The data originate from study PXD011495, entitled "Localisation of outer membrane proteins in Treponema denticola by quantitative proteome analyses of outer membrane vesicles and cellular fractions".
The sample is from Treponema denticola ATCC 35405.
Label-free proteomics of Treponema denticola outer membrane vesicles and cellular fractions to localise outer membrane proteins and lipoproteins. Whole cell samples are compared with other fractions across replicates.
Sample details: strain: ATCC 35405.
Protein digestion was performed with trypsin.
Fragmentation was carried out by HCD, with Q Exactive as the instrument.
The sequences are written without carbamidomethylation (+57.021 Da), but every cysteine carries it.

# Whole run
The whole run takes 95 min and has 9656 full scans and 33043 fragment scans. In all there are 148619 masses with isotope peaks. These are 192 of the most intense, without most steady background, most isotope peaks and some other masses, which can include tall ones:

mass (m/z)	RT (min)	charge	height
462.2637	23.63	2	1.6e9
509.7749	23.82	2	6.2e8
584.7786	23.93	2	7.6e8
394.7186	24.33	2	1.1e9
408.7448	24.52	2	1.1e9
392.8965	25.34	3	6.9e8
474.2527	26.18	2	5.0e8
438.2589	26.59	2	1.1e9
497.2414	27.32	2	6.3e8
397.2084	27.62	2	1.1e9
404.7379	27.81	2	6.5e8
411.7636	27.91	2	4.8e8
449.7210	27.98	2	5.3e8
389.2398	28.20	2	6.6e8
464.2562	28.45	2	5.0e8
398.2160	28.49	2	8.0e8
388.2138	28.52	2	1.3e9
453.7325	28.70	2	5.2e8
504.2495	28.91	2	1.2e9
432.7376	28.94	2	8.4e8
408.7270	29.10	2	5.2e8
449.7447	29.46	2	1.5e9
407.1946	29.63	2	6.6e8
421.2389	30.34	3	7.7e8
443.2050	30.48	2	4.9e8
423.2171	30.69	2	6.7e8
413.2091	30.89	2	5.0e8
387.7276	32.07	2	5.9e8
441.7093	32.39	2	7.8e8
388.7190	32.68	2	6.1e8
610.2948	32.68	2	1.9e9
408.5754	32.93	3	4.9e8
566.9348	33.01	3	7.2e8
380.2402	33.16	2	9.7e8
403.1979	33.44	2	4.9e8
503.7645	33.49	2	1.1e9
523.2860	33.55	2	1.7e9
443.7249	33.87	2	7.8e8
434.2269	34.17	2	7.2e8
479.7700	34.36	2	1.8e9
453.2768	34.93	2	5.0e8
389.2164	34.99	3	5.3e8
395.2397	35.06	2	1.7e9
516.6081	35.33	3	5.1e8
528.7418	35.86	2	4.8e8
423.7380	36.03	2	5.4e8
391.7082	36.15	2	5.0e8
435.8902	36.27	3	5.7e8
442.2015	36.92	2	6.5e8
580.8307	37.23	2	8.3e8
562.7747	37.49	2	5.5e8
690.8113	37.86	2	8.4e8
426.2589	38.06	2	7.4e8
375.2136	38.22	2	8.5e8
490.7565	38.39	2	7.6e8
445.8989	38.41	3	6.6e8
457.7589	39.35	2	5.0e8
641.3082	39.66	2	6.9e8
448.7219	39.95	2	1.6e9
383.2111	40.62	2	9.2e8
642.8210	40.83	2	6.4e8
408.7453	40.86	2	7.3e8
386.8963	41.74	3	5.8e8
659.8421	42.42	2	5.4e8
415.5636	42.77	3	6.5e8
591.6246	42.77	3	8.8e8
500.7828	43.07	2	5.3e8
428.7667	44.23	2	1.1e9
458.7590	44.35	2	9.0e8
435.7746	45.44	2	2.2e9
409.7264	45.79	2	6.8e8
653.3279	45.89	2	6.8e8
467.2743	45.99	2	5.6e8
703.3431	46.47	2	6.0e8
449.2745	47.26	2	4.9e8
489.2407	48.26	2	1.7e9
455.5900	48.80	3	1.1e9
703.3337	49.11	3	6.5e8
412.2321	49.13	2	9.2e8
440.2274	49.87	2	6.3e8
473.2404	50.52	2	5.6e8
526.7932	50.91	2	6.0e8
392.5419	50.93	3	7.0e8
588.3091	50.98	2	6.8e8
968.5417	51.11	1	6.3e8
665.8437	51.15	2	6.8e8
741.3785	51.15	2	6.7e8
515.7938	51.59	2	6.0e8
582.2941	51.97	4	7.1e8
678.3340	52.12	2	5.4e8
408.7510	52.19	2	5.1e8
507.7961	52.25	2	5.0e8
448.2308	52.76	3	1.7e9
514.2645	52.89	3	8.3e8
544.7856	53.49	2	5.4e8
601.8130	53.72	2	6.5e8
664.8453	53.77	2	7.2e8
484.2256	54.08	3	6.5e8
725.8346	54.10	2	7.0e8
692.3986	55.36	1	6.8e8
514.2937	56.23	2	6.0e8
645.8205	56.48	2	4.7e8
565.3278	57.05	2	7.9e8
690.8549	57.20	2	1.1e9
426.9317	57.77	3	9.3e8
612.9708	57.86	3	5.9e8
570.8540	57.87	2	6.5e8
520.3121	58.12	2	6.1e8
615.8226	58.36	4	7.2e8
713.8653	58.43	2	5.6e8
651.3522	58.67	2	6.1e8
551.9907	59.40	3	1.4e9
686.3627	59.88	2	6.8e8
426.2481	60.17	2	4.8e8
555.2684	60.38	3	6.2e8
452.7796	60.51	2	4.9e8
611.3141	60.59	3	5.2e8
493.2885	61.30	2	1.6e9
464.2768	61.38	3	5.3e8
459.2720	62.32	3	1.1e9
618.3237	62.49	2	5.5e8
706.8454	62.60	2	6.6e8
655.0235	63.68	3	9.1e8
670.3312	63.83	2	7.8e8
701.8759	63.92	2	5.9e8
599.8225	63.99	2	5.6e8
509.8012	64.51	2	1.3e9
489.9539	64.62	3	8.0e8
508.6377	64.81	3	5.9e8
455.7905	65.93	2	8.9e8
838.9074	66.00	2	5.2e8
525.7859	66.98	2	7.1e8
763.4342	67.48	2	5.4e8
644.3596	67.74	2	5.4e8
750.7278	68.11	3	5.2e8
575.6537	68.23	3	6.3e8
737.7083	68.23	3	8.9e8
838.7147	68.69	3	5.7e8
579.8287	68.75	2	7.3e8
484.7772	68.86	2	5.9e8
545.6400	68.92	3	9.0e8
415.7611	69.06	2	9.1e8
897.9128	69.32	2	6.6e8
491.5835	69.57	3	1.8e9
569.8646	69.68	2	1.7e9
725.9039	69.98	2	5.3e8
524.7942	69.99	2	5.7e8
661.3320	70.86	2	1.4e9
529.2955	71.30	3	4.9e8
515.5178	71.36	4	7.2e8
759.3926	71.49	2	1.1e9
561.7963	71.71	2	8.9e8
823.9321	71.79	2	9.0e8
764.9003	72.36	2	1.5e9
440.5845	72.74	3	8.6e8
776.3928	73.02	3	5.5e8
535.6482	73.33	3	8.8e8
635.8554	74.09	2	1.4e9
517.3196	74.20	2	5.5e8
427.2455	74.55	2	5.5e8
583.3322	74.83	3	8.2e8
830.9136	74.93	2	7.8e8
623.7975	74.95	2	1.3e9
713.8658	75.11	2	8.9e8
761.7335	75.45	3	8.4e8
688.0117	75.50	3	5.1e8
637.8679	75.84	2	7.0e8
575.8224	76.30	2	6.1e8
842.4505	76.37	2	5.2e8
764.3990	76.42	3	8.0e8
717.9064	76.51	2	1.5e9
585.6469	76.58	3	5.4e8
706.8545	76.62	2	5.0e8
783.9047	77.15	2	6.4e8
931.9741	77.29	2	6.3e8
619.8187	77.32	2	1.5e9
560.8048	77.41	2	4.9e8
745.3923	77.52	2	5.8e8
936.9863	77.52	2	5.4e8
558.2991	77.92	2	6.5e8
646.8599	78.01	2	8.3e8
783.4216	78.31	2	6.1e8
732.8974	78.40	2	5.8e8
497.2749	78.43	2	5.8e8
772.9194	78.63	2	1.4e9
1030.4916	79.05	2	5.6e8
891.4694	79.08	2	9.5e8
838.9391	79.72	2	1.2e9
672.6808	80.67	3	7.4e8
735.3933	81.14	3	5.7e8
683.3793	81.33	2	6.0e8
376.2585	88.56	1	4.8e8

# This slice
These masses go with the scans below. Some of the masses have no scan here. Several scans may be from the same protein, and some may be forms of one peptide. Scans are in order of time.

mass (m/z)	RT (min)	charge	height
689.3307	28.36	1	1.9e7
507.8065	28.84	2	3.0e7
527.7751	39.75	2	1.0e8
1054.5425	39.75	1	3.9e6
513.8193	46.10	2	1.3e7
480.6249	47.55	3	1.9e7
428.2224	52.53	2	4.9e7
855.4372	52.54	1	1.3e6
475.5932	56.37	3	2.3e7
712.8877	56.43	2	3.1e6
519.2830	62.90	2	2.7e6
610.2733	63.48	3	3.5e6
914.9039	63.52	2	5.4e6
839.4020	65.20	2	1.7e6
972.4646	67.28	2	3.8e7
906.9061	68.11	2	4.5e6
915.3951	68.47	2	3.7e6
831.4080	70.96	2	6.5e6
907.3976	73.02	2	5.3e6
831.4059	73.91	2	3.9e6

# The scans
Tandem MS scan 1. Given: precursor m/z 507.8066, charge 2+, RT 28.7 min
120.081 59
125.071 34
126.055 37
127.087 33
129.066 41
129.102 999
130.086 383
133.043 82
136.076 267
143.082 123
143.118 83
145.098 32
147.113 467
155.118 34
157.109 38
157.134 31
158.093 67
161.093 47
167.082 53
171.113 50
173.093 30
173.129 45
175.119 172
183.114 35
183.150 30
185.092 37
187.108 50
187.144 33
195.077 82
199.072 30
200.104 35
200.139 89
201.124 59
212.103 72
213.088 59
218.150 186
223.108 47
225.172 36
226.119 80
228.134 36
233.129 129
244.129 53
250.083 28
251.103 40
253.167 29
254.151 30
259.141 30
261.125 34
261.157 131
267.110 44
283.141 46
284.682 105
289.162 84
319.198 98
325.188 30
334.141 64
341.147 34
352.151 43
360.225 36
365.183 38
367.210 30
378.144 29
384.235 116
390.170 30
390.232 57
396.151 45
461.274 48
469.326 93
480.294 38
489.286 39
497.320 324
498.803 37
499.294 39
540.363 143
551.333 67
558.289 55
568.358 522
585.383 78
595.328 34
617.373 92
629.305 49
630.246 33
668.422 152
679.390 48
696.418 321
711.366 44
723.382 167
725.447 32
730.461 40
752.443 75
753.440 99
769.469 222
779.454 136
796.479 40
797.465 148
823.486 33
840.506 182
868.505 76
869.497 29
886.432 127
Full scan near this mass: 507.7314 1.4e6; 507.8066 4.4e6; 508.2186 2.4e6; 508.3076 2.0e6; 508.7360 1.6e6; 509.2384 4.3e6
Match: RLNLAQTAK
Assignment confidence: high, 99%
Other possibilities: nothing close
Protein: Pyruvate, phosphate dikinase (ppdK, Q73MK7)
Ions assigned:
129.10	y1-H2O
130.09	y1-NH3
147.11	y1
200.14	y2-H2O
201.12	y2-NH3
218.15	y2
253.17	b2-NH3
284.68	b5++
319.20	y3
367.21	b3-NH3
384.24	b3
390.23	b7-H2O++
469.33	a4
480.29	b4-NH3
497.32	b4
498.80	precursor-H2O++
499.29	precursor-NH3++
540.36	a5
551.33	b5-NH3
568.36	b5
668.42	a6
679.39	b6-NH3
696.42	b6
769.47	a7
779.45	b7-H2O
797.47	b7
840.51	a8
868.51	b8

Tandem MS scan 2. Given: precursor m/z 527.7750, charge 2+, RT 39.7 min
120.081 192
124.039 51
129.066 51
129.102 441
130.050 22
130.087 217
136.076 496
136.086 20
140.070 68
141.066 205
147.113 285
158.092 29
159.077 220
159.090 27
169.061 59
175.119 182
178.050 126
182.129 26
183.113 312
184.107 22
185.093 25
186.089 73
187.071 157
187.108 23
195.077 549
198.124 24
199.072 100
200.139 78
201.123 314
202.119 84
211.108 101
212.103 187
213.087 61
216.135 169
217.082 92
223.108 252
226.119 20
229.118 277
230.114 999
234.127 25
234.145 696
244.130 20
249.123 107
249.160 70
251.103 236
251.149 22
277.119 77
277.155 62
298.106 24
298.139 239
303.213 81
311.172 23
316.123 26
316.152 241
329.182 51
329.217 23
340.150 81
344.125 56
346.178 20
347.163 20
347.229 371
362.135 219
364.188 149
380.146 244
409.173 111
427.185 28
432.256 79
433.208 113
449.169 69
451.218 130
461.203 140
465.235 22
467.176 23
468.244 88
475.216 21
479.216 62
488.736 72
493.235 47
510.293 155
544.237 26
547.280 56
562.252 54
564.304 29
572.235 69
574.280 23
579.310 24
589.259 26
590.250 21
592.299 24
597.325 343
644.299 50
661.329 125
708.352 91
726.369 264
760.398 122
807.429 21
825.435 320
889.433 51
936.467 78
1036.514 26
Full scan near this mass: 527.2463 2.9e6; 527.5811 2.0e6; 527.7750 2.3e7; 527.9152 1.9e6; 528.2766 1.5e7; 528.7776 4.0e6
Match: TQVESYLSK
Assignment confidence: high, 99%
Other possibilities: nothing close
Protein: Pyruvate, phosphate dikinase (ppdK, Q73MK7)
Ions assigned:
129.10	y1-H2O
130.09	y1-NH3
136.08	imm. Y
147.11	y1
202.12	a2
212.10	b2-H2O
213.09	b2-NH3
216.14	y2-H2O
230.11	b2
234.15	y2
298.14	int(VES-H2O)
311.17	b3-H2O
316.15	int(VES)
329.18	b3
329.22	y3-H2O
346.18	int(SYL-H2O)
347.23	y3
362.14	int(ESY-H2O)
364.19	int(SYL)
380.15	int(ESY)
451.22	int(SYLS)
468.24	y8-H2O++
479.22	int(VESY)
510.29	y4
579.31	y5-H2O
597.33	y5
708.35	y6-H2O
726.37	y6
807.43	y7-H2O
825.44	y7
936.47	y8-NH3

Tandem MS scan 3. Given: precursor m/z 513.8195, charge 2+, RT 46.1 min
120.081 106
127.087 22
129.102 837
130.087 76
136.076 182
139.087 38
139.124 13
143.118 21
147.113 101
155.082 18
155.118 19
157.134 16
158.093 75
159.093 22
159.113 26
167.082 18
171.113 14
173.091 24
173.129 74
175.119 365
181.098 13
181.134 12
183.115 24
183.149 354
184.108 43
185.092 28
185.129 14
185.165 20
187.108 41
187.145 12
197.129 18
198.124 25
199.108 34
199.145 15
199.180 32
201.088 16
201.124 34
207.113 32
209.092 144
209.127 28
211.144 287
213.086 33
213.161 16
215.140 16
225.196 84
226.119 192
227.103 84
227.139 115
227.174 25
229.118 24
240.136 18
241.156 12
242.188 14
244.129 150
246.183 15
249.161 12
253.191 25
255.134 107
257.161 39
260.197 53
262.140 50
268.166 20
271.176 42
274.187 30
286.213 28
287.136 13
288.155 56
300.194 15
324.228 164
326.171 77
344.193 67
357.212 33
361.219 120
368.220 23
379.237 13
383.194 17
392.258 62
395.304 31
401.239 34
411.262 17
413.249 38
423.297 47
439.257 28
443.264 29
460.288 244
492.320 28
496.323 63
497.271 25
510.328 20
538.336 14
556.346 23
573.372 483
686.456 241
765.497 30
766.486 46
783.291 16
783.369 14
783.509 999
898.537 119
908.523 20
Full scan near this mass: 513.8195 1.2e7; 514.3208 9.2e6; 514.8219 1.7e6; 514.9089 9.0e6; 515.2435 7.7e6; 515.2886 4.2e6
Match: KDPLLVSVR
Assignment confidence: high, 99%
Other possibilities: nothing close
Protein: Pyruvate, phosphate dikinase (ppdK, Q73MK7)
Ions assigned:
158.09	y1-NH3
159.11	int(VS-CO)
175.12	y1
183.15	int(PL-CO)
185.09	int(DP-CO)
185.17	int(LV-CO)
187.11	int(VS)
199.18	int(LL-CO)
211.14	int(PL)
213.09	int(DP)
213.16	int(LV)
226.12	b2-H2O
227.10	b2-NH3
227.17	int(LL)
244.13	b2
257.16	y2-NH3
274.19	y2
300.19	int(LVS)
324.23	int(PLL)
326.17	int(DPL)
344.19	y3-NH3
361.22	y3
368.22	b7-H2O++
392.26	y7++
423.30	int(PLLV)
439.26	int(DPLL)
443.26	y4-NH3
460.29	y4
510.33	int(PLLVS)
556.35	y5-NH3
573.37	y5
686.46	y6
765.50	y7-H2O
766.49	y7-NH3
783.51	y7
898.54	y8

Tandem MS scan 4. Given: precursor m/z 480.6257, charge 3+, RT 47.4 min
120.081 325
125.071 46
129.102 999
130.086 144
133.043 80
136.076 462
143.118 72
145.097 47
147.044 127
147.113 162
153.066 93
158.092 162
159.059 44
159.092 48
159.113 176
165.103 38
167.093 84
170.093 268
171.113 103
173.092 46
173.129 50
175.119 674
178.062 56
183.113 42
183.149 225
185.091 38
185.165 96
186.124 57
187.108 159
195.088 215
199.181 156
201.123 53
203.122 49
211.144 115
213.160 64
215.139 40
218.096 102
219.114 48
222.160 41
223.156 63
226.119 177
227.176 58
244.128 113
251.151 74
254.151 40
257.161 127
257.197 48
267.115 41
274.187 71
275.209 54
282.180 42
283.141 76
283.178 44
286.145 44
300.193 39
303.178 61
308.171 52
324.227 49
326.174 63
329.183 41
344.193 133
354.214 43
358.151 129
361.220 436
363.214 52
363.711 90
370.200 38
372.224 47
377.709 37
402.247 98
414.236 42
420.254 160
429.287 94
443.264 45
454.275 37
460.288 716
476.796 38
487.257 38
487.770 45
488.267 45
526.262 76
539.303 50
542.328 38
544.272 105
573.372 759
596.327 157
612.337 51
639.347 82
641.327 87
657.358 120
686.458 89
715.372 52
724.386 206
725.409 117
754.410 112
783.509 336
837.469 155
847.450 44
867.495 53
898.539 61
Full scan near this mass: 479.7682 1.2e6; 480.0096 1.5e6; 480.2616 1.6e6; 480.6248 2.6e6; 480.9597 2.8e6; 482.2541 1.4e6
Relative to scan 3, the neutral mass is about 413.23 Da heavier. Shared peaks include that scan's y1, y2, y3, y4, y5, y6, y7 and y8. Moved by the same mass: that scan's b2 to 657.36 (b6 here).
Match: LGDKKDPLLVSVR
Assignment confidence: high, 99%
Other possibilities: nothing close
Protein: Pyruvate, phosphate dikinase (ppdK, Q73MK7)
Ions assigned:
143.12	a2
158.09	y1-NH3
171.11	b2
175.12	y1
257.16	y2-NH3
274.19	y2
282.18	int(LVS-H2O)
300.19	int(LVS)
324.23	int(PLL)
326.17	int(DPL)
329.18	b6++
344.19	y3-NH3
361.22	y3
372.22	int(DKK)
377.71	b7++
414.24	b4
443.26	y4-NH3
460.29	y4
542.33	b5
573.37	y5
639.35	b6-H2O
657.36	b6
686.46	y6
754.41	b7
783.51	y7
867.50	b8
898.54	y8

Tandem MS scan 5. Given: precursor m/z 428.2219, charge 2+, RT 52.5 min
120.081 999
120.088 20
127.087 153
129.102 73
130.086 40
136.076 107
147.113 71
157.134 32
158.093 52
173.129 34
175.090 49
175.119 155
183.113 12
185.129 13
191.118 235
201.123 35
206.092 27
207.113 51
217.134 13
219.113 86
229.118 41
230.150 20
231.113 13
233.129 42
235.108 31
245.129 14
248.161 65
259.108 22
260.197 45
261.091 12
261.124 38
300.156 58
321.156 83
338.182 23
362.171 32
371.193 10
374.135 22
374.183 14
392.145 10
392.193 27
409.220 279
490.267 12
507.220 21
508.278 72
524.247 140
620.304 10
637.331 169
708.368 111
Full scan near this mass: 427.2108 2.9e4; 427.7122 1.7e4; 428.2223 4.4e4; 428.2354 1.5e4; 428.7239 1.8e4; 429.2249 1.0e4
Match: FALDAYR
Assignment confidence: high, 99%
Other possibilities: nothing close
Protein: Pyruvate, phosphate dikinase (ppdK, Q73MK7)
Ions assigned:
120.08	imm. F
136.08	imm. Y
157.13	int(AL-CO)
158.09	y1-NH3
175.12	y1
185.13	int(AL)
191.12	a2
201.12	int(LD-CO)
207.11	int(AY-CO)
219.11	b2
229.12	int(LD)
235.11	int(AY)
300.16	int(ALD)
321.16	y2-NH3
338.18	y2
371.19	int(ALDA)
392.19	y3-NH3
409.22	y3
507.22	y4-NH3
524.25	y4
620.30	y5-NH3
637.33	y5
708.37	y6

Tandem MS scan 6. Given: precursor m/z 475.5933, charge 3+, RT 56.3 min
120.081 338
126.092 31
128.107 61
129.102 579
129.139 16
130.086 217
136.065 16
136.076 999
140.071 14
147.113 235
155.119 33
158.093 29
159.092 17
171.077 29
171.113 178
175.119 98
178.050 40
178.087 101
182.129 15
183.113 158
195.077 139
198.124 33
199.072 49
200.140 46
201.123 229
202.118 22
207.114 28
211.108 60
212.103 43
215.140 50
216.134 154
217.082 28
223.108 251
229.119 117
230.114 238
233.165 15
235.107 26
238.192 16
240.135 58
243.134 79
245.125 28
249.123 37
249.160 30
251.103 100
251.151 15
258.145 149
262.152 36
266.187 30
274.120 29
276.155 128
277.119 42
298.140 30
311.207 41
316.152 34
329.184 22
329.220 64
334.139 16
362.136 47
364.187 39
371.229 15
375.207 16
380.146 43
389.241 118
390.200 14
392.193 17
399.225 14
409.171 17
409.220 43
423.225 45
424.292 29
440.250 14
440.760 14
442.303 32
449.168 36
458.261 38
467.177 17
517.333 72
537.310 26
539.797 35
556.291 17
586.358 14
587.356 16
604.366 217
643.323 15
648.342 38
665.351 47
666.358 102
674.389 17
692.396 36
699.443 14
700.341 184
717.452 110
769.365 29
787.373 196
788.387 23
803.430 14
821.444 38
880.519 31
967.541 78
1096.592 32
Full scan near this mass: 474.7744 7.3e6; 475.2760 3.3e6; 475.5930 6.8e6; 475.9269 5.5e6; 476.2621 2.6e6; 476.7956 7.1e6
Against scan 2, the neutral mass is about 370.22 Da heavier. Shared peaks include scan 2's b2, b3 and y1. Shifted by that mass: scan 2's y2 to 604.37 (y5 here), y3 to 717.45 (y6 here), y4 to 880.52 (y7 here), y5 to 967.54 (y8 here), y6 to 1096.59 (y9 here).
Match: TQVESYLSKLEK
Assignment confidence: high, 99%
Other possibilities: nothing close
Protein: Pyruvate, phosphate dikinase (ppdK, Q73MK7)
Ions assigned:
129.10	y1-H2O
130.09	y1-NH3
136.08	imm. Y
147.11	y1
202.12	a2
212.10	b2-H2O
230.11	b2
258.15	y2-H2O
276.16	y2
298.14	int(VES-H2O)
311.21	int(LSK-H2O)
316.15	int(VES)
329.18	b3
329.22	int(LSK)
362.14	int(ESY-H2O)
364.19	int(SYL)
371.23	y3-H2O
380.15	int(ESY)
389.24	y3
399.23	y10+++
440.76	y7++
442.30	int(LSKL)
458.26	int(SKLE)
517.33	y4
539.80	y9-H2O++
586.36	y5-H2O
604.37	y5
699.44	y6-H2O
717.45	y6
880.52	y7
967.54	y8
1096.59	y9

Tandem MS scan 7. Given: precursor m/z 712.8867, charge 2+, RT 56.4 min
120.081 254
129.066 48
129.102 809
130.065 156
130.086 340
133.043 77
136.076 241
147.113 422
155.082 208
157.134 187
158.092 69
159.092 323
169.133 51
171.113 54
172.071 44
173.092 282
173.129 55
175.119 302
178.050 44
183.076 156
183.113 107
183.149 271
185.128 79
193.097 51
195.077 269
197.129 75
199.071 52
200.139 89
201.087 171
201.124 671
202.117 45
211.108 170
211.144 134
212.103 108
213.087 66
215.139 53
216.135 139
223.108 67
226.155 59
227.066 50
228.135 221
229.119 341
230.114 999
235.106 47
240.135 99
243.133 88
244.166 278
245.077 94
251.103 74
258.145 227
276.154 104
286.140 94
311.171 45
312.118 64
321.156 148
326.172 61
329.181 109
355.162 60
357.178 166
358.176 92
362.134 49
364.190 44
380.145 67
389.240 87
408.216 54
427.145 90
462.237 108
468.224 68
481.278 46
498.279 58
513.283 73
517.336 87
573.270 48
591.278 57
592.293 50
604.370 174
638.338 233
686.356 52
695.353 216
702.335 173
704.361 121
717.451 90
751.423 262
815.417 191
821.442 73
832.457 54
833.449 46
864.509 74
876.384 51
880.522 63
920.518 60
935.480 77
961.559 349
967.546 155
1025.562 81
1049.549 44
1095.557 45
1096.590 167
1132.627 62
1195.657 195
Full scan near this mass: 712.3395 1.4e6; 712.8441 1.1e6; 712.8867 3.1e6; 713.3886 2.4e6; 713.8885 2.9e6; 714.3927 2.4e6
The same neutral mass as scan 6, at another charge and at about the same time. The peaks in common include that scan's y2, y3, y4, y5, y6, y7, y8 and y9.
Match: TQVESYLSKLEK
Assignment confidence: high, 99%
Other possibilities: nothing close
Protein: Pyruvate, phosphate dikinase (ppdK, Q73MK7)
Ions assigned:
129.10	y1-H2O
130.09	y1-NH3
136.08	imm. Y
147.11	y1
202.12	a2
212.10	b2-H2O
213.09	b2-NH3
230.11	b2
258.15	y2-H2O
276.15	y2
311.17	b3-H2O
329.18	b3
357.18	int(QVE)
362.13	int(ESY-H2O)
380.15	int(ESY)
389.24	y3
517.34	y4
604.37	y5
717.45	y6
880.52	y7
967.55	y8
1096.59	y9
1195.66	y10

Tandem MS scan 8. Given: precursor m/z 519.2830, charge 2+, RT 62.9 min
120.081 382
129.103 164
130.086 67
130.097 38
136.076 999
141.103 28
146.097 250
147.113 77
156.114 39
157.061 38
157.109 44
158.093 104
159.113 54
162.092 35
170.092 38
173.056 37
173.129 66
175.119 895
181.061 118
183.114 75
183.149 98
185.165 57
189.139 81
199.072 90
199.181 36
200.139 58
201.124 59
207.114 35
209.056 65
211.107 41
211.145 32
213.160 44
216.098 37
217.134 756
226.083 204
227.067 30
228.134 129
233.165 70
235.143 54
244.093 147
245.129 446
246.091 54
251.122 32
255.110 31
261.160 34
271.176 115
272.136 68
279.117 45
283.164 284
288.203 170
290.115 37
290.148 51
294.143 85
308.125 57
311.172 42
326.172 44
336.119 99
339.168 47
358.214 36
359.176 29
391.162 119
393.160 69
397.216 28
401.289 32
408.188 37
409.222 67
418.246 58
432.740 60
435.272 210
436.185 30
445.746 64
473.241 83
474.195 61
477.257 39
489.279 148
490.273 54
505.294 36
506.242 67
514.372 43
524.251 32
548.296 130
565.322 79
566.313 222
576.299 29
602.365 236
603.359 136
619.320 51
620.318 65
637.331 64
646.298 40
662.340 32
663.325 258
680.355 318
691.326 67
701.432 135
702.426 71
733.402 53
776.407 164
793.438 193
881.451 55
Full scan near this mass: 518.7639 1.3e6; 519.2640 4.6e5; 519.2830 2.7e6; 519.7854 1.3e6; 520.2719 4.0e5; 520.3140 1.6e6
Match: (+26.02)-FALDAYRR
Assignment confidence: fairly high, 85%
Other possibilities: nothing close
Protein: Pyruvate, phosphate dikinase (ppdK, Q73MK7)
Ions assigned:
120.08	imm. F
136.08	imm. Y
146.10	a1
157.11	y1-H2O
158.09	y1-NH3
175.12	y1
217.13	a2
245.13	b2
283.16	y4++
358.21	b3
397.22	y6++
432.74	y7++
473.24	b4
477.26	y3-NH3
548.30	y4-NH3
565.32	y4
662.34	y5-H2O
663.33	y5-NH3
680.36	y5
776.41	y6-NH3
793.44	y6

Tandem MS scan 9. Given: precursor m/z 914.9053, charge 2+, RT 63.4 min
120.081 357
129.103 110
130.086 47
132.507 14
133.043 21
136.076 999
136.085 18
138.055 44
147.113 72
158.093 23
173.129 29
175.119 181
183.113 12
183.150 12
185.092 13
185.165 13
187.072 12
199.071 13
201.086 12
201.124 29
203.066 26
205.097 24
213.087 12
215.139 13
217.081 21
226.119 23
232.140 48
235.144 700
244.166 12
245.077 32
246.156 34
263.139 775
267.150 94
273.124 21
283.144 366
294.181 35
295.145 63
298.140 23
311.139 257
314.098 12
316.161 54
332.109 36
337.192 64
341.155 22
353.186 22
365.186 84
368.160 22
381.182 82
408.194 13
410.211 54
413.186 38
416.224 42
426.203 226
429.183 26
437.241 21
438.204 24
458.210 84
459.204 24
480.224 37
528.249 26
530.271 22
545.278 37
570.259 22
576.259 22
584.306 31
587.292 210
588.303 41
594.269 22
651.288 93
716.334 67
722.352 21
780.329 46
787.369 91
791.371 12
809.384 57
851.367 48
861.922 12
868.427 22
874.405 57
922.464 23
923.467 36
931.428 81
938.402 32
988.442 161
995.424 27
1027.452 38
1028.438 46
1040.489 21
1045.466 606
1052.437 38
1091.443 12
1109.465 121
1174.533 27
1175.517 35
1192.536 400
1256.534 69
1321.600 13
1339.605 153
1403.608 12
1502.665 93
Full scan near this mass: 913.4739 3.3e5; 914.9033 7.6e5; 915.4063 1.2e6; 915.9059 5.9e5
Match: YVYFFGGGSAEGNGTM(+15.99)R
Assignment confidence: high, 99%
Other possibilities: nothing close
Protein: Pyruvate, phosphate dikinase (ppdK, Q73MK7)
Ions assigned:
120.08	imm. F
136.08	imm. Y
158.09	y1-NH3
175.12	y1
187.07	int(EG)
201.09	int(AE)
205.10	int(FG)
235.14	a2
263.14	b2
267.15	int(FF-CO)
283.14	int(YF-CO)
295.15	int(FF)
311.14	int(YF)
408.19	b3-H2O
410.21	int(VYF)
416.22	y4-CH4SO
426.20	b3
458.21	int(YFF)
480.22	y4
530.27	y5-CH4SO
576.26	y5-H2O
587.29	y6-CH4SO
594.27	y5
651.29	y6
716.33	y7-CH4SO
780.33	y7
787.37	y8-CH4SO
851.37	y8
874.41	y9-CH4SO
931.43	y10-CH4SO
938.40	y9
988.44	y11-CH4SO
995.42	y10
1045.47	y12-CH4SO
1052.44	y11
1109.47	y12
1192.54	y13-CH4SO
1256.53	y13
1339.61	y14-CH4SO
1403.61	y14
1502.67	y15-CH4SO

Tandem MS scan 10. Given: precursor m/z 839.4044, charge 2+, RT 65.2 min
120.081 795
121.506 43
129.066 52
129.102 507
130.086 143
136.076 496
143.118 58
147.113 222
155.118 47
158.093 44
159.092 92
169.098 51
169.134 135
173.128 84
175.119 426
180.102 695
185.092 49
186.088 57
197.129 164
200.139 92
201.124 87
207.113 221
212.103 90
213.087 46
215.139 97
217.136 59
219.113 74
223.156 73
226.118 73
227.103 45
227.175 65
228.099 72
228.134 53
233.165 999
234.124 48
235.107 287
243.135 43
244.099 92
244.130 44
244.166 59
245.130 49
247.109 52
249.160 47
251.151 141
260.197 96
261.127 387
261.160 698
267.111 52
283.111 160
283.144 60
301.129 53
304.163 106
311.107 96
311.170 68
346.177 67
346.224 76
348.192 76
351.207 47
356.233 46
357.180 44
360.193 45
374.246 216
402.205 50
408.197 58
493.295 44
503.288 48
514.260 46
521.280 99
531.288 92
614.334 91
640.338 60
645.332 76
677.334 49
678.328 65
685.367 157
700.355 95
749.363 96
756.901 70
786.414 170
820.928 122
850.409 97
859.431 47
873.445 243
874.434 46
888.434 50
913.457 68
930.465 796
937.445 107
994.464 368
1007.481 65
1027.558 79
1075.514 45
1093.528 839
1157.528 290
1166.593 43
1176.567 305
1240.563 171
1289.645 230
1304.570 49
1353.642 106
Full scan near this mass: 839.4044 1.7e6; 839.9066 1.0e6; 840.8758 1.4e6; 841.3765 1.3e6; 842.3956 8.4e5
Match: FILM(+15.99)YGSTAM(+15.99)NIER
Assignment confidence: high, 99%
Other possibilities: nothing close
Protein: Pyruvate, phosphate dikinase (ppdK, Q73MK7)
Ions assigned:
120.08	imm. F
136.08	imm. Y
158.09	y1-NH3
175.12	y1
233.17	a2
261.16	b2
304.16	y2
356.23	b3-H2O
357.18	int(NIE)
374.25	b3
514.26	y4-NH3
521.28	b4
531.29	y4
678.33	y5
685.37	y6-CH4SO
749.36	y6
786.41	y7-CH4SO
850.41	y7
873.45	y8-CH4SO
930.47	y9-CH4SO
937.45	y8
994.46	y9
1093.53	y10-CH4SO
1157.53	y10
1240.56	y11-CH4SO
1304.57	y11
1353.64	y12-CH4SO

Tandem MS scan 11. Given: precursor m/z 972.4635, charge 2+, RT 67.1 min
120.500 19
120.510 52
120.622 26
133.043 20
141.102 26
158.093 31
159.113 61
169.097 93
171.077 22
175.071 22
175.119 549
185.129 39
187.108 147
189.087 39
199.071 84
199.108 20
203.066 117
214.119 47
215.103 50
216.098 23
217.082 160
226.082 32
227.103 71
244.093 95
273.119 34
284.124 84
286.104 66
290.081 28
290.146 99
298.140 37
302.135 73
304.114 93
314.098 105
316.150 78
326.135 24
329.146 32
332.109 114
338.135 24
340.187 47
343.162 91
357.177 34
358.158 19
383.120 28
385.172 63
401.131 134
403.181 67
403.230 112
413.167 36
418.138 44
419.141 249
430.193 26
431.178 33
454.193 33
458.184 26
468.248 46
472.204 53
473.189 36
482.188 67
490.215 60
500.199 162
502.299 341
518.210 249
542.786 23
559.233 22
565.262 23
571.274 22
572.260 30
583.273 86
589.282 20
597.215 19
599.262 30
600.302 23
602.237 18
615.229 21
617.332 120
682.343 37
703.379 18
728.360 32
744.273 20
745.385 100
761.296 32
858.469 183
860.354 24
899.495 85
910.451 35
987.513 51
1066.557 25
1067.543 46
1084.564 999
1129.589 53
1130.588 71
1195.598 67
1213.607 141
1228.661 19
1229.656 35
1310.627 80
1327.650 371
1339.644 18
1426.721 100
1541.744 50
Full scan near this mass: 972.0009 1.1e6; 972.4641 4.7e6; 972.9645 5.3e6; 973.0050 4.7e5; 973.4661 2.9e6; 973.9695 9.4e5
Match: VSDTDVNEPELQDVIDR
Assignment confidence: high, 99%
Other possibilities: nothing close
Protein: Pyruvate, phosphate dikinase (ppdK, Q73MK7)
Ions assigned:
158.09	y1-NH3
159.11	a2
169.10	b2-H2O
175.07	int(SD-CO)
175.12	y1
187.11	b2
189.09	int(DT-CO)
199.07	int(DT-H2O)
199.11	int(EP-CO)
203.07	int(SD)
214.12	int(VN)
215.10	int(DV)
216.10	int(NE-CO)
217.08	int(DT)
226.08	int(NE-H2O)
227.10	int(EP)
244.09	int(NE)
273.12	y2-NH3
284.12	b3-H2O
286.10	int(SDT-H2O)
290.15	y2
298.14	int(TDV-H2O)
302.14	b3
304.11	int(SDT)
314.10	int(DTD-H2O)
316.15	int(TDV)
329.15	int(DVN)
332.11	int(DTD)
340.19	int(PEL)
343.16	int(VNE)
357.18	int(LQD)
385.17	b4-H2O
403.18	b4
403.23	y3
419.14	int(SDTD)
430.19	int(TDVN)
431.18	int(DTDV)
468.25	int(PELQ)
490.22	a5
500.20	b5-H2O
502.30	y4
518.21	b5
542.79	y9++
583.27	int(PELQD)
599.26	b6-H2O
600.30	y5-NH3
682.34	int(PELQDV)
728.36	y6-NH3
745.39	y6
858.47	y7
987.51	y8
1066.56	y9-H2O
1067.54	y9-NH3
1084.56	y9
1195.60	y10-H2O
1213.61	y10
1310.63	y11-NH3
1327.65	y11
1426.72	y12
1541.74	y13

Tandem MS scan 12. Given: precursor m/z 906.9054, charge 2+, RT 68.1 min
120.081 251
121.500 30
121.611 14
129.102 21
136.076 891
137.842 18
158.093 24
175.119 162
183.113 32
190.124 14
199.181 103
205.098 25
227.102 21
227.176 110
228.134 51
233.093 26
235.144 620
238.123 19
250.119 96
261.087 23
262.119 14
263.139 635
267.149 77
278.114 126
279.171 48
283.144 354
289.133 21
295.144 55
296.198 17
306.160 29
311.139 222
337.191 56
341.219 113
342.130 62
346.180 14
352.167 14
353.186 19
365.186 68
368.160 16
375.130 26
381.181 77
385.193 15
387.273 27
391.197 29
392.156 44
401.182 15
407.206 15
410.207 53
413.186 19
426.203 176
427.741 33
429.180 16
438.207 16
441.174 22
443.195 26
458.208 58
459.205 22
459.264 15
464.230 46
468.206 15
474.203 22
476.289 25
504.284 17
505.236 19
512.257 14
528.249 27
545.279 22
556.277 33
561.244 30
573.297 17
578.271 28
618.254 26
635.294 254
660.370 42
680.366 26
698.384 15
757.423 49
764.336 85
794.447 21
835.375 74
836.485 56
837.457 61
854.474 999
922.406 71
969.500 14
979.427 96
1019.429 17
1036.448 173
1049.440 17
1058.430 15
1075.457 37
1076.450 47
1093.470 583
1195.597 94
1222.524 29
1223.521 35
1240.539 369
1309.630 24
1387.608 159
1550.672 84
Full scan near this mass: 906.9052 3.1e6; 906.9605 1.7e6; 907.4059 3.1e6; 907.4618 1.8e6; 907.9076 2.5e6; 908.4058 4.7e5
Compared with scan 9, this peptide measures about 16.00 Da lighter. Shared peaks include scan 9's b2, b3 and y1. Moved by the same mass: scan 9's y4 to 464.23, y5 to 578.27, y6 to 635.29, y7 to 764.34, y8 to 835.38.
Match: YVYFFGGGSAEGNGTMR
Assignment confidence: high, 99%
Other possibilities: nothing close
Protein: Pyruvate, phosphate dikinase (ppdK, Q73MK7)
Ions assigned:
120.08	imm. F
136.08	imm. Y
158.09	y1-NH3
175.12	y1
205.10	int(FG)
235.14	a2
262.12	int(FGG)
263.14	b2
267.15	int(FF-CO)
283.14	int(YF-CO)
289.13	y2-NH3
295.14	int(FF)
306.16	y2
311.14	int(YF)
352.17	int(FFG)
407.21	y3
410.21	int(VYF)
426.20	b3
458.21	int(YFF)
464.23	y4
561.24	y5-NH3
578.27	y5
635.29	y6
764.34	y7
835.38	y8
922.41	y9
979.43	y10
1019.43	y11-NH3
1036.45	y11
1075.46	y12-H2O
1076.45	y12-NH3
1093.47	y12
1222.52	y13-H2O
1223.52	y13-NH3
1240.54	y13
1387.61	y14
1550.67	y15
Another precursor seems to contribute: LLNYNPEDPPGSEVLR (2+), giving b2 227.18, b3 341.22, y3 387.27, b4 504.28, y6 660.37, y7 757.42, y8 854.47, y9 969.50, y11 1195.60

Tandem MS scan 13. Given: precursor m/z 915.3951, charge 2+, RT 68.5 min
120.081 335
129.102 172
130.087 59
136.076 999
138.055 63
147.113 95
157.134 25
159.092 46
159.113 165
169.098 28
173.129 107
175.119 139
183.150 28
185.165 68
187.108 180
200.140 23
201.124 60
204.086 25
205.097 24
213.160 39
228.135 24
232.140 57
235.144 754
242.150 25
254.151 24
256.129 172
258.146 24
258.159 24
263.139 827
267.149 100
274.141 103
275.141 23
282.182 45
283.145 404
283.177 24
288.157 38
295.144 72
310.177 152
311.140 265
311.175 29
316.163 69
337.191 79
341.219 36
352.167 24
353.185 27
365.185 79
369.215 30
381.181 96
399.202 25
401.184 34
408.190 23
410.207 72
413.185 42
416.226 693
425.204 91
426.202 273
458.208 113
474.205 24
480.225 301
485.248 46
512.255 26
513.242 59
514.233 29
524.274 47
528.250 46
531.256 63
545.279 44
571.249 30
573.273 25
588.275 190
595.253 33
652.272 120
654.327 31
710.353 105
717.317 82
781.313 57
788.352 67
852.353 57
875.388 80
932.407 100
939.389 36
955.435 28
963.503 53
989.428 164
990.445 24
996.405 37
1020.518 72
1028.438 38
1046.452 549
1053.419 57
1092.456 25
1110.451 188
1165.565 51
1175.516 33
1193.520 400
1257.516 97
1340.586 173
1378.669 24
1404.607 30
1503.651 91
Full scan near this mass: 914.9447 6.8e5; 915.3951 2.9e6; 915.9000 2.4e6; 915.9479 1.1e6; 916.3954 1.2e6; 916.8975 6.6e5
Against scan 9, the neutral mass is about 0.98 Da heavier. Recurring here: that scan's b2, b3, y1 and y4. Shifted by that mass: scan 9's y5 to 595.25, y6 to 652.27, y7 to 781.31, y8 to 852.35, y9 to 939.39.
Match: YVYFFGGGSAEGN(+0.98)GTM(+15.99)R
Assignment confidence: high, 99%
Other possibilities: nothing close
Protein: Pyruvate, phosphate dikinase (ppdK, Q73MK7)
Ions assigned:
120.08	imm. F
136.08	imm. Y
175.12	y1
235.14	a2
258.16	y2-CH4SO
263.14	b2
352.17	int(FFG)
408.19	b3-H2O
410.21	int(VYF)
416.23	y4-CH4SO
426.20	b3
458.21	int(YFF)
480.23	y4
531.26	y5-CH4SO
545.28	a4
573.27	b4
588.28	y6-CH4SO
595.25	y5
652.27	y6
717.32	y7-CH4SO
781.31	y7
788.35	y8-CH4SO
852.35	y8
875.39	y9-CH4SO
932.41	y10-CH4SO
939.39	y9
989.43	y11-CH4SO
996.41	y10
1046.45	y12-CH4SO
1053.42	y11
1110.45	y12
1193.52	y13-CH4SO
1257.52	y13
1340.59	y14-CH4SO
1503.65	y15-CH4SO

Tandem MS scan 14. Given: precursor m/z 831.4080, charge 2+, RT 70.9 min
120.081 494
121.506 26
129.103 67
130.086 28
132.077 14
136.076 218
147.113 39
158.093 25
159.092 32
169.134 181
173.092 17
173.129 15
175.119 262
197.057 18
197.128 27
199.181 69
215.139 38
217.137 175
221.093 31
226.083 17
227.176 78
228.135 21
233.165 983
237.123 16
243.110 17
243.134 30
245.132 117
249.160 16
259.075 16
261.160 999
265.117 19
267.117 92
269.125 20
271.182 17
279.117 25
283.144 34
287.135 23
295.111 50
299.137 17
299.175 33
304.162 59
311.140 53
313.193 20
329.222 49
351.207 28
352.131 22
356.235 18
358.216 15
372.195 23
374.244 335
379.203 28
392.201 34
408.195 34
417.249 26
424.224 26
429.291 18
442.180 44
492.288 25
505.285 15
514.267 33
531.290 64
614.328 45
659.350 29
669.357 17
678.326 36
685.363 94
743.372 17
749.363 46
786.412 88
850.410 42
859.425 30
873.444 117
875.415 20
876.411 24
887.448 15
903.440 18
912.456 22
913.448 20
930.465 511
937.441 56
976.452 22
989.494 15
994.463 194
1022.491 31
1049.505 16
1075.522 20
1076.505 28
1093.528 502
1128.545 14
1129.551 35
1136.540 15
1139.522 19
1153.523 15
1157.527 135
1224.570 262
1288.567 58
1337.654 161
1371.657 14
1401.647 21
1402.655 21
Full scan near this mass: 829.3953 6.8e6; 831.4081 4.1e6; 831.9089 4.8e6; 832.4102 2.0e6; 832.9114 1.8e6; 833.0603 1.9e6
Compared with scan 10, the neutral mass is about 15.99 Da lighter. The peaks in common include scan 10's y2, y4, y5, y6, y7, y8, y9 and y10. Moved by the same mass: scan 10's b4 to 505.29, y11 to 1288.57.
Match: FILMYGSTAM(+15.99)NIER
Assignment confidence: high, 99%
Other possibilities: nothing close
Protein: Pyruvate, phosphate dikinase (ppdK, Q73MK7)
Ions assigned:
120.08	imm. F
136.08	imm. Y
158.09	y1-NH3
173.09	int(TA)
175.12	y1
199.18	int(IL-CO)
215.14	int(IE-CO)
217.14	int(LM-CO)
221.09	int(YG)
227.18	int(IL)
228.14	int(NI)
233.17	a2
243.13	int(IE)
245.13	int(LM)
261.16	b2
267.12	int(MY-CO)
287.14	y2-NH3
295.11	int(MY)
304.16	y2
352.13	int(MYG)
356.24	b3-H2O
358.22	int(ILM)
374.24	b3
408.20	int(LMY)
417.25	y3
505.29	b4
514.27	y4-NH3
531.29	y4
614.33	y5-CH4SO
678.33	y5
685.36	y6-CH4SO
749.36	y6
786.41	y7-CH4SO
850.41	y7
873.44	y8-CH4SO
913.45	b8
930.47	y9-CH4SO
937.44	y8
976.45	y9-H2O
994.46	y9
1093.53	y10-CH4SO
1139.52	y10-H2O
1157.53	y10
1224.57	y11-CH4SO
1288.57	y11
1337.65	y12-CH4SO
1401.65	y12
1402.66	y12 13C

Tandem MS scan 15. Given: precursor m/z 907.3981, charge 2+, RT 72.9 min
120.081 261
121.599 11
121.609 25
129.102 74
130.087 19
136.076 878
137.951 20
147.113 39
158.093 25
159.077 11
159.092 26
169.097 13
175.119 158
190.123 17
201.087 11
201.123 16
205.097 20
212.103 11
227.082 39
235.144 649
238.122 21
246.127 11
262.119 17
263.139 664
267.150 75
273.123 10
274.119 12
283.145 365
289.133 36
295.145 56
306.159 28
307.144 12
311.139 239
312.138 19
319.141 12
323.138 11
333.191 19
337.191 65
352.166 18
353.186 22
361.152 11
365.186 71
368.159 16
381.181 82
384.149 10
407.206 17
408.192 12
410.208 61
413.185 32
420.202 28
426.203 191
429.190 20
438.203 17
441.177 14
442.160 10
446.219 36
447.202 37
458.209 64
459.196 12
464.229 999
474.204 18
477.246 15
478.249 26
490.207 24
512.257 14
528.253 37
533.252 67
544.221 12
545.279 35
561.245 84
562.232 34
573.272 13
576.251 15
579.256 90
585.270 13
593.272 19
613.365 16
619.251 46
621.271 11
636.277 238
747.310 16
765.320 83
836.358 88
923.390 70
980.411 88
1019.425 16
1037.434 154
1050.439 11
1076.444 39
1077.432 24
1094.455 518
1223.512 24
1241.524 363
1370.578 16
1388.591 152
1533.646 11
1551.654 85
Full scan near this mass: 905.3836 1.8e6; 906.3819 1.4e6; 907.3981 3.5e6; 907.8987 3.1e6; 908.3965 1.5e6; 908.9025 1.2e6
Against scan 12, this peptide measures about 0.99 Da heavier. Recurring here: scan 12's b2, b3, y1, y2, y3 and y4. Shifted by that mass: that scan's y5 to 579.26, y6 to 636.28, y7 to 765.32, y8 to 836.36, y9 to 923.39.
Match: YVYFFGGGSAEGN(+0.98)GTMR
Assignment confidence: high, 99%
Other possibilities: nothing close
Protein: Pyruvate, phosphate dikinase (ppdK, Q73MK7)
Ions assigned:
120.08	imm. F
136.08	imm. Y
158.09	y1-NH3
159.08	int(SA)
175.12	y1
201.09	int(AE)
205.10	int(FG)
235.14	a2
262.12	int(FGG)
263.14	b2
267.15	int(FF-CO)
283.15	int(YF-CO)
289.13	y2-NH3
295.15	int(FF)
306.16	y2
311.14	int(YF)
319.14	int(FGGG)
352.17	int(FFG)
407.21	y3
408.19	b3-H2O
410.21	int(VYF)
426.20	b3
446.22	y4-H2O
447.20	y4-NH3
458.21	int(YFF)
464.23	y4
545.28	a4
561.25	y5-H2O
562.23	y5-NH3
573.27	b4
579.26	y5
619.25	y6-NH3
621.27	y13++
636.28	y6
747.31	y7-H2O
765.32	y7
836.36	y8
923.39	y9
980.41	y10
1019.43	y11-H2O
1037.43	y11
1076.44	y12-H2O
1077.43	y12-NH3
1094.46	y12
1223.51	y13-H2O
1241.52	y13
1370.58	y14-H2O
1388.59	y14
1533.65	y15-H2O
1551.65	y15

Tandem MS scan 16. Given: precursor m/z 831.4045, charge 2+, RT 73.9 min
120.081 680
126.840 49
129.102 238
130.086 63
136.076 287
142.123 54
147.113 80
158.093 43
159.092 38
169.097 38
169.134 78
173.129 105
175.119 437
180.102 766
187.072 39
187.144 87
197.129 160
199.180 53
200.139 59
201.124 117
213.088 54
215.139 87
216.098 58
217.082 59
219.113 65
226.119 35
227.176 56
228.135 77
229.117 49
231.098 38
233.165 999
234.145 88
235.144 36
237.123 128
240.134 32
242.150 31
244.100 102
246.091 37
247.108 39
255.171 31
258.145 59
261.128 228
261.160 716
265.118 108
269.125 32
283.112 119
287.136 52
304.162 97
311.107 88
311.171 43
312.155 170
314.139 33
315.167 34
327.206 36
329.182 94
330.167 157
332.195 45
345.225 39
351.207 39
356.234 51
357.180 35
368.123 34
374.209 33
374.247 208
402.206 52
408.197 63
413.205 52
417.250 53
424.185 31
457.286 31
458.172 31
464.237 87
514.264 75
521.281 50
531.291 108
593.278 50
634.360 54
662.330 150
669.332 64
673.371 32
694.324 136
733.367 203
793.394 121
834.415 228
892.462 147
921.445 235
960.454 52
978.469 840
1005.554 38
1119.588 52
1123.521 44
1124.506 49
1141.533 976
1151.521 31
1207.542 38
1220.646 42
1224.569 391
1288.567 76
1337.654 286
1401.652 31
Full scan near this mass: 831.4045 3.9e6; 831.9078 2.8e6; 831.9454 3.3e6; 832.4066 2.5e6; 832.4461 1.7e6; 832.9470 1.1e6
Same precursor as scan 14, but 3 min later. A modification may sit on another residue here, which would move the fragments between the two sites. The peaks in common include scan 14's b2, b3, y1, y2, y3, y4, y11 and y12.
Match: FILM(+15.99)YGSTAMNIER
Assignment confidence: high, 99%
Other possibilities: nothing close
Protein: Pyruvate, phosphate dikinase (ppdK, Q73MK7)
Ions assigned:
120.08	imm. F
136.08	imm. Y
158.09	y1-NH3
175.12	y1
199.18	int(IL-CO)
200.14	int(NI-CO)
227.18	int(IL)
228.14	int(NI)
233.17	a2
246.09	int(MN)
261.13	int(LM(+15.99))
261.16	b2
283.11	int(M(+15.99)Y-CO)
287.14	y2-NH3
304.16	y2
311.11	int(M(+15.99)Y)
356.23	b3-H2O
357.18	int(NIE)
374.21	int(ILM(+15.99))
374.25	b3
417.25	y3
514.26	y4-NH3
521.28	b4
531.29	y4
662.33	y5
733.37	y6
834.42	y7
921.45	y8
960.45	y9-H2O
978.47	y9
1123.52	y10-H2O
1124.51	y10-NH3
1141.53	y10
1224.57	y11-CH4SO
1288.57	y11
1337.65	y12-CH4SO
1401.65	y12

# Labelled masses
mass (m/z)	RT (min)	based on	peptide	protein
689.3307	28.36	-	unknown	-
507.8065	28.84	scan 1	RLNLAQTAK	ppdK
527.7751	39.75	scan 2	TQVESYLSK	ppdK
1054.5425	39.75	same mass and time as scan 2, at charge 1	TQVESYLSK	ppdK
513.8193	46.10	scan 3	KDPLLVSVR	ppdK
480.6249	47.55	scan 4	LGDKKDPLLVSVR	ppdK
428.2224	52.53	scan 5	FALDAYR	ppdK
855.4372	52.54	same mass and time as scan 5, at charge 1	FALDAYR	ppdK
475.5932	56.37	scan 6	TQVESYLSKLEK	ppdK
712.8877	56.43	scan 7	TQVESYLSKLEK	ppdK
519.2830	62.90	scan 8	(+26.02)-FALDAYRR	ppdK
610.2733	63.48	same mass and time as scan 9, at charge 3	YVYFFGGGSAEGNGTM(+15.99)R	ppdK
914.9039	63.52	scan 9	YVYFFGGGSAEGNGTM(+15.99)R	ppdK
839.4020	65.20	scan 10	FILM(+15.99)YGSTAM(+15.99)NIER	ppdK
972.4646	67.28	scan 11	VSDTDVNEPELQDVIDR	ppdK
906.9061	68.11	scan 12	YVYFFGGGSAEGNGTMR	ppdK
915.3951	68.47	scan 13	YVYFFGGGSAEGN(+0.98)GTM(+15.99)R	ppdK
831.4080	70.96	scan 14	FILMYGSTAM(+15.99)NIER	ppdK
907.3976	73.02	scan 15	YVYFFGGGSAEGN(+0.98)GTMR	ppdK
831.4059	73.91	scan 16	FILM(+15.99)YGSTAMNIER	ppdK

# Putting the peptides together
- Scans 1, 2, 3, 4, 5, 6, 7, 8, 9, 10, 11, 12, 13, 14, 15 and 16: 10 peptides of Pyruvate, phosphate dikinase (ppdK, Q73MK7). These scans cover residues 6-22, 69-80, 86-98, 134-155 and 173-198 of its 933 residues.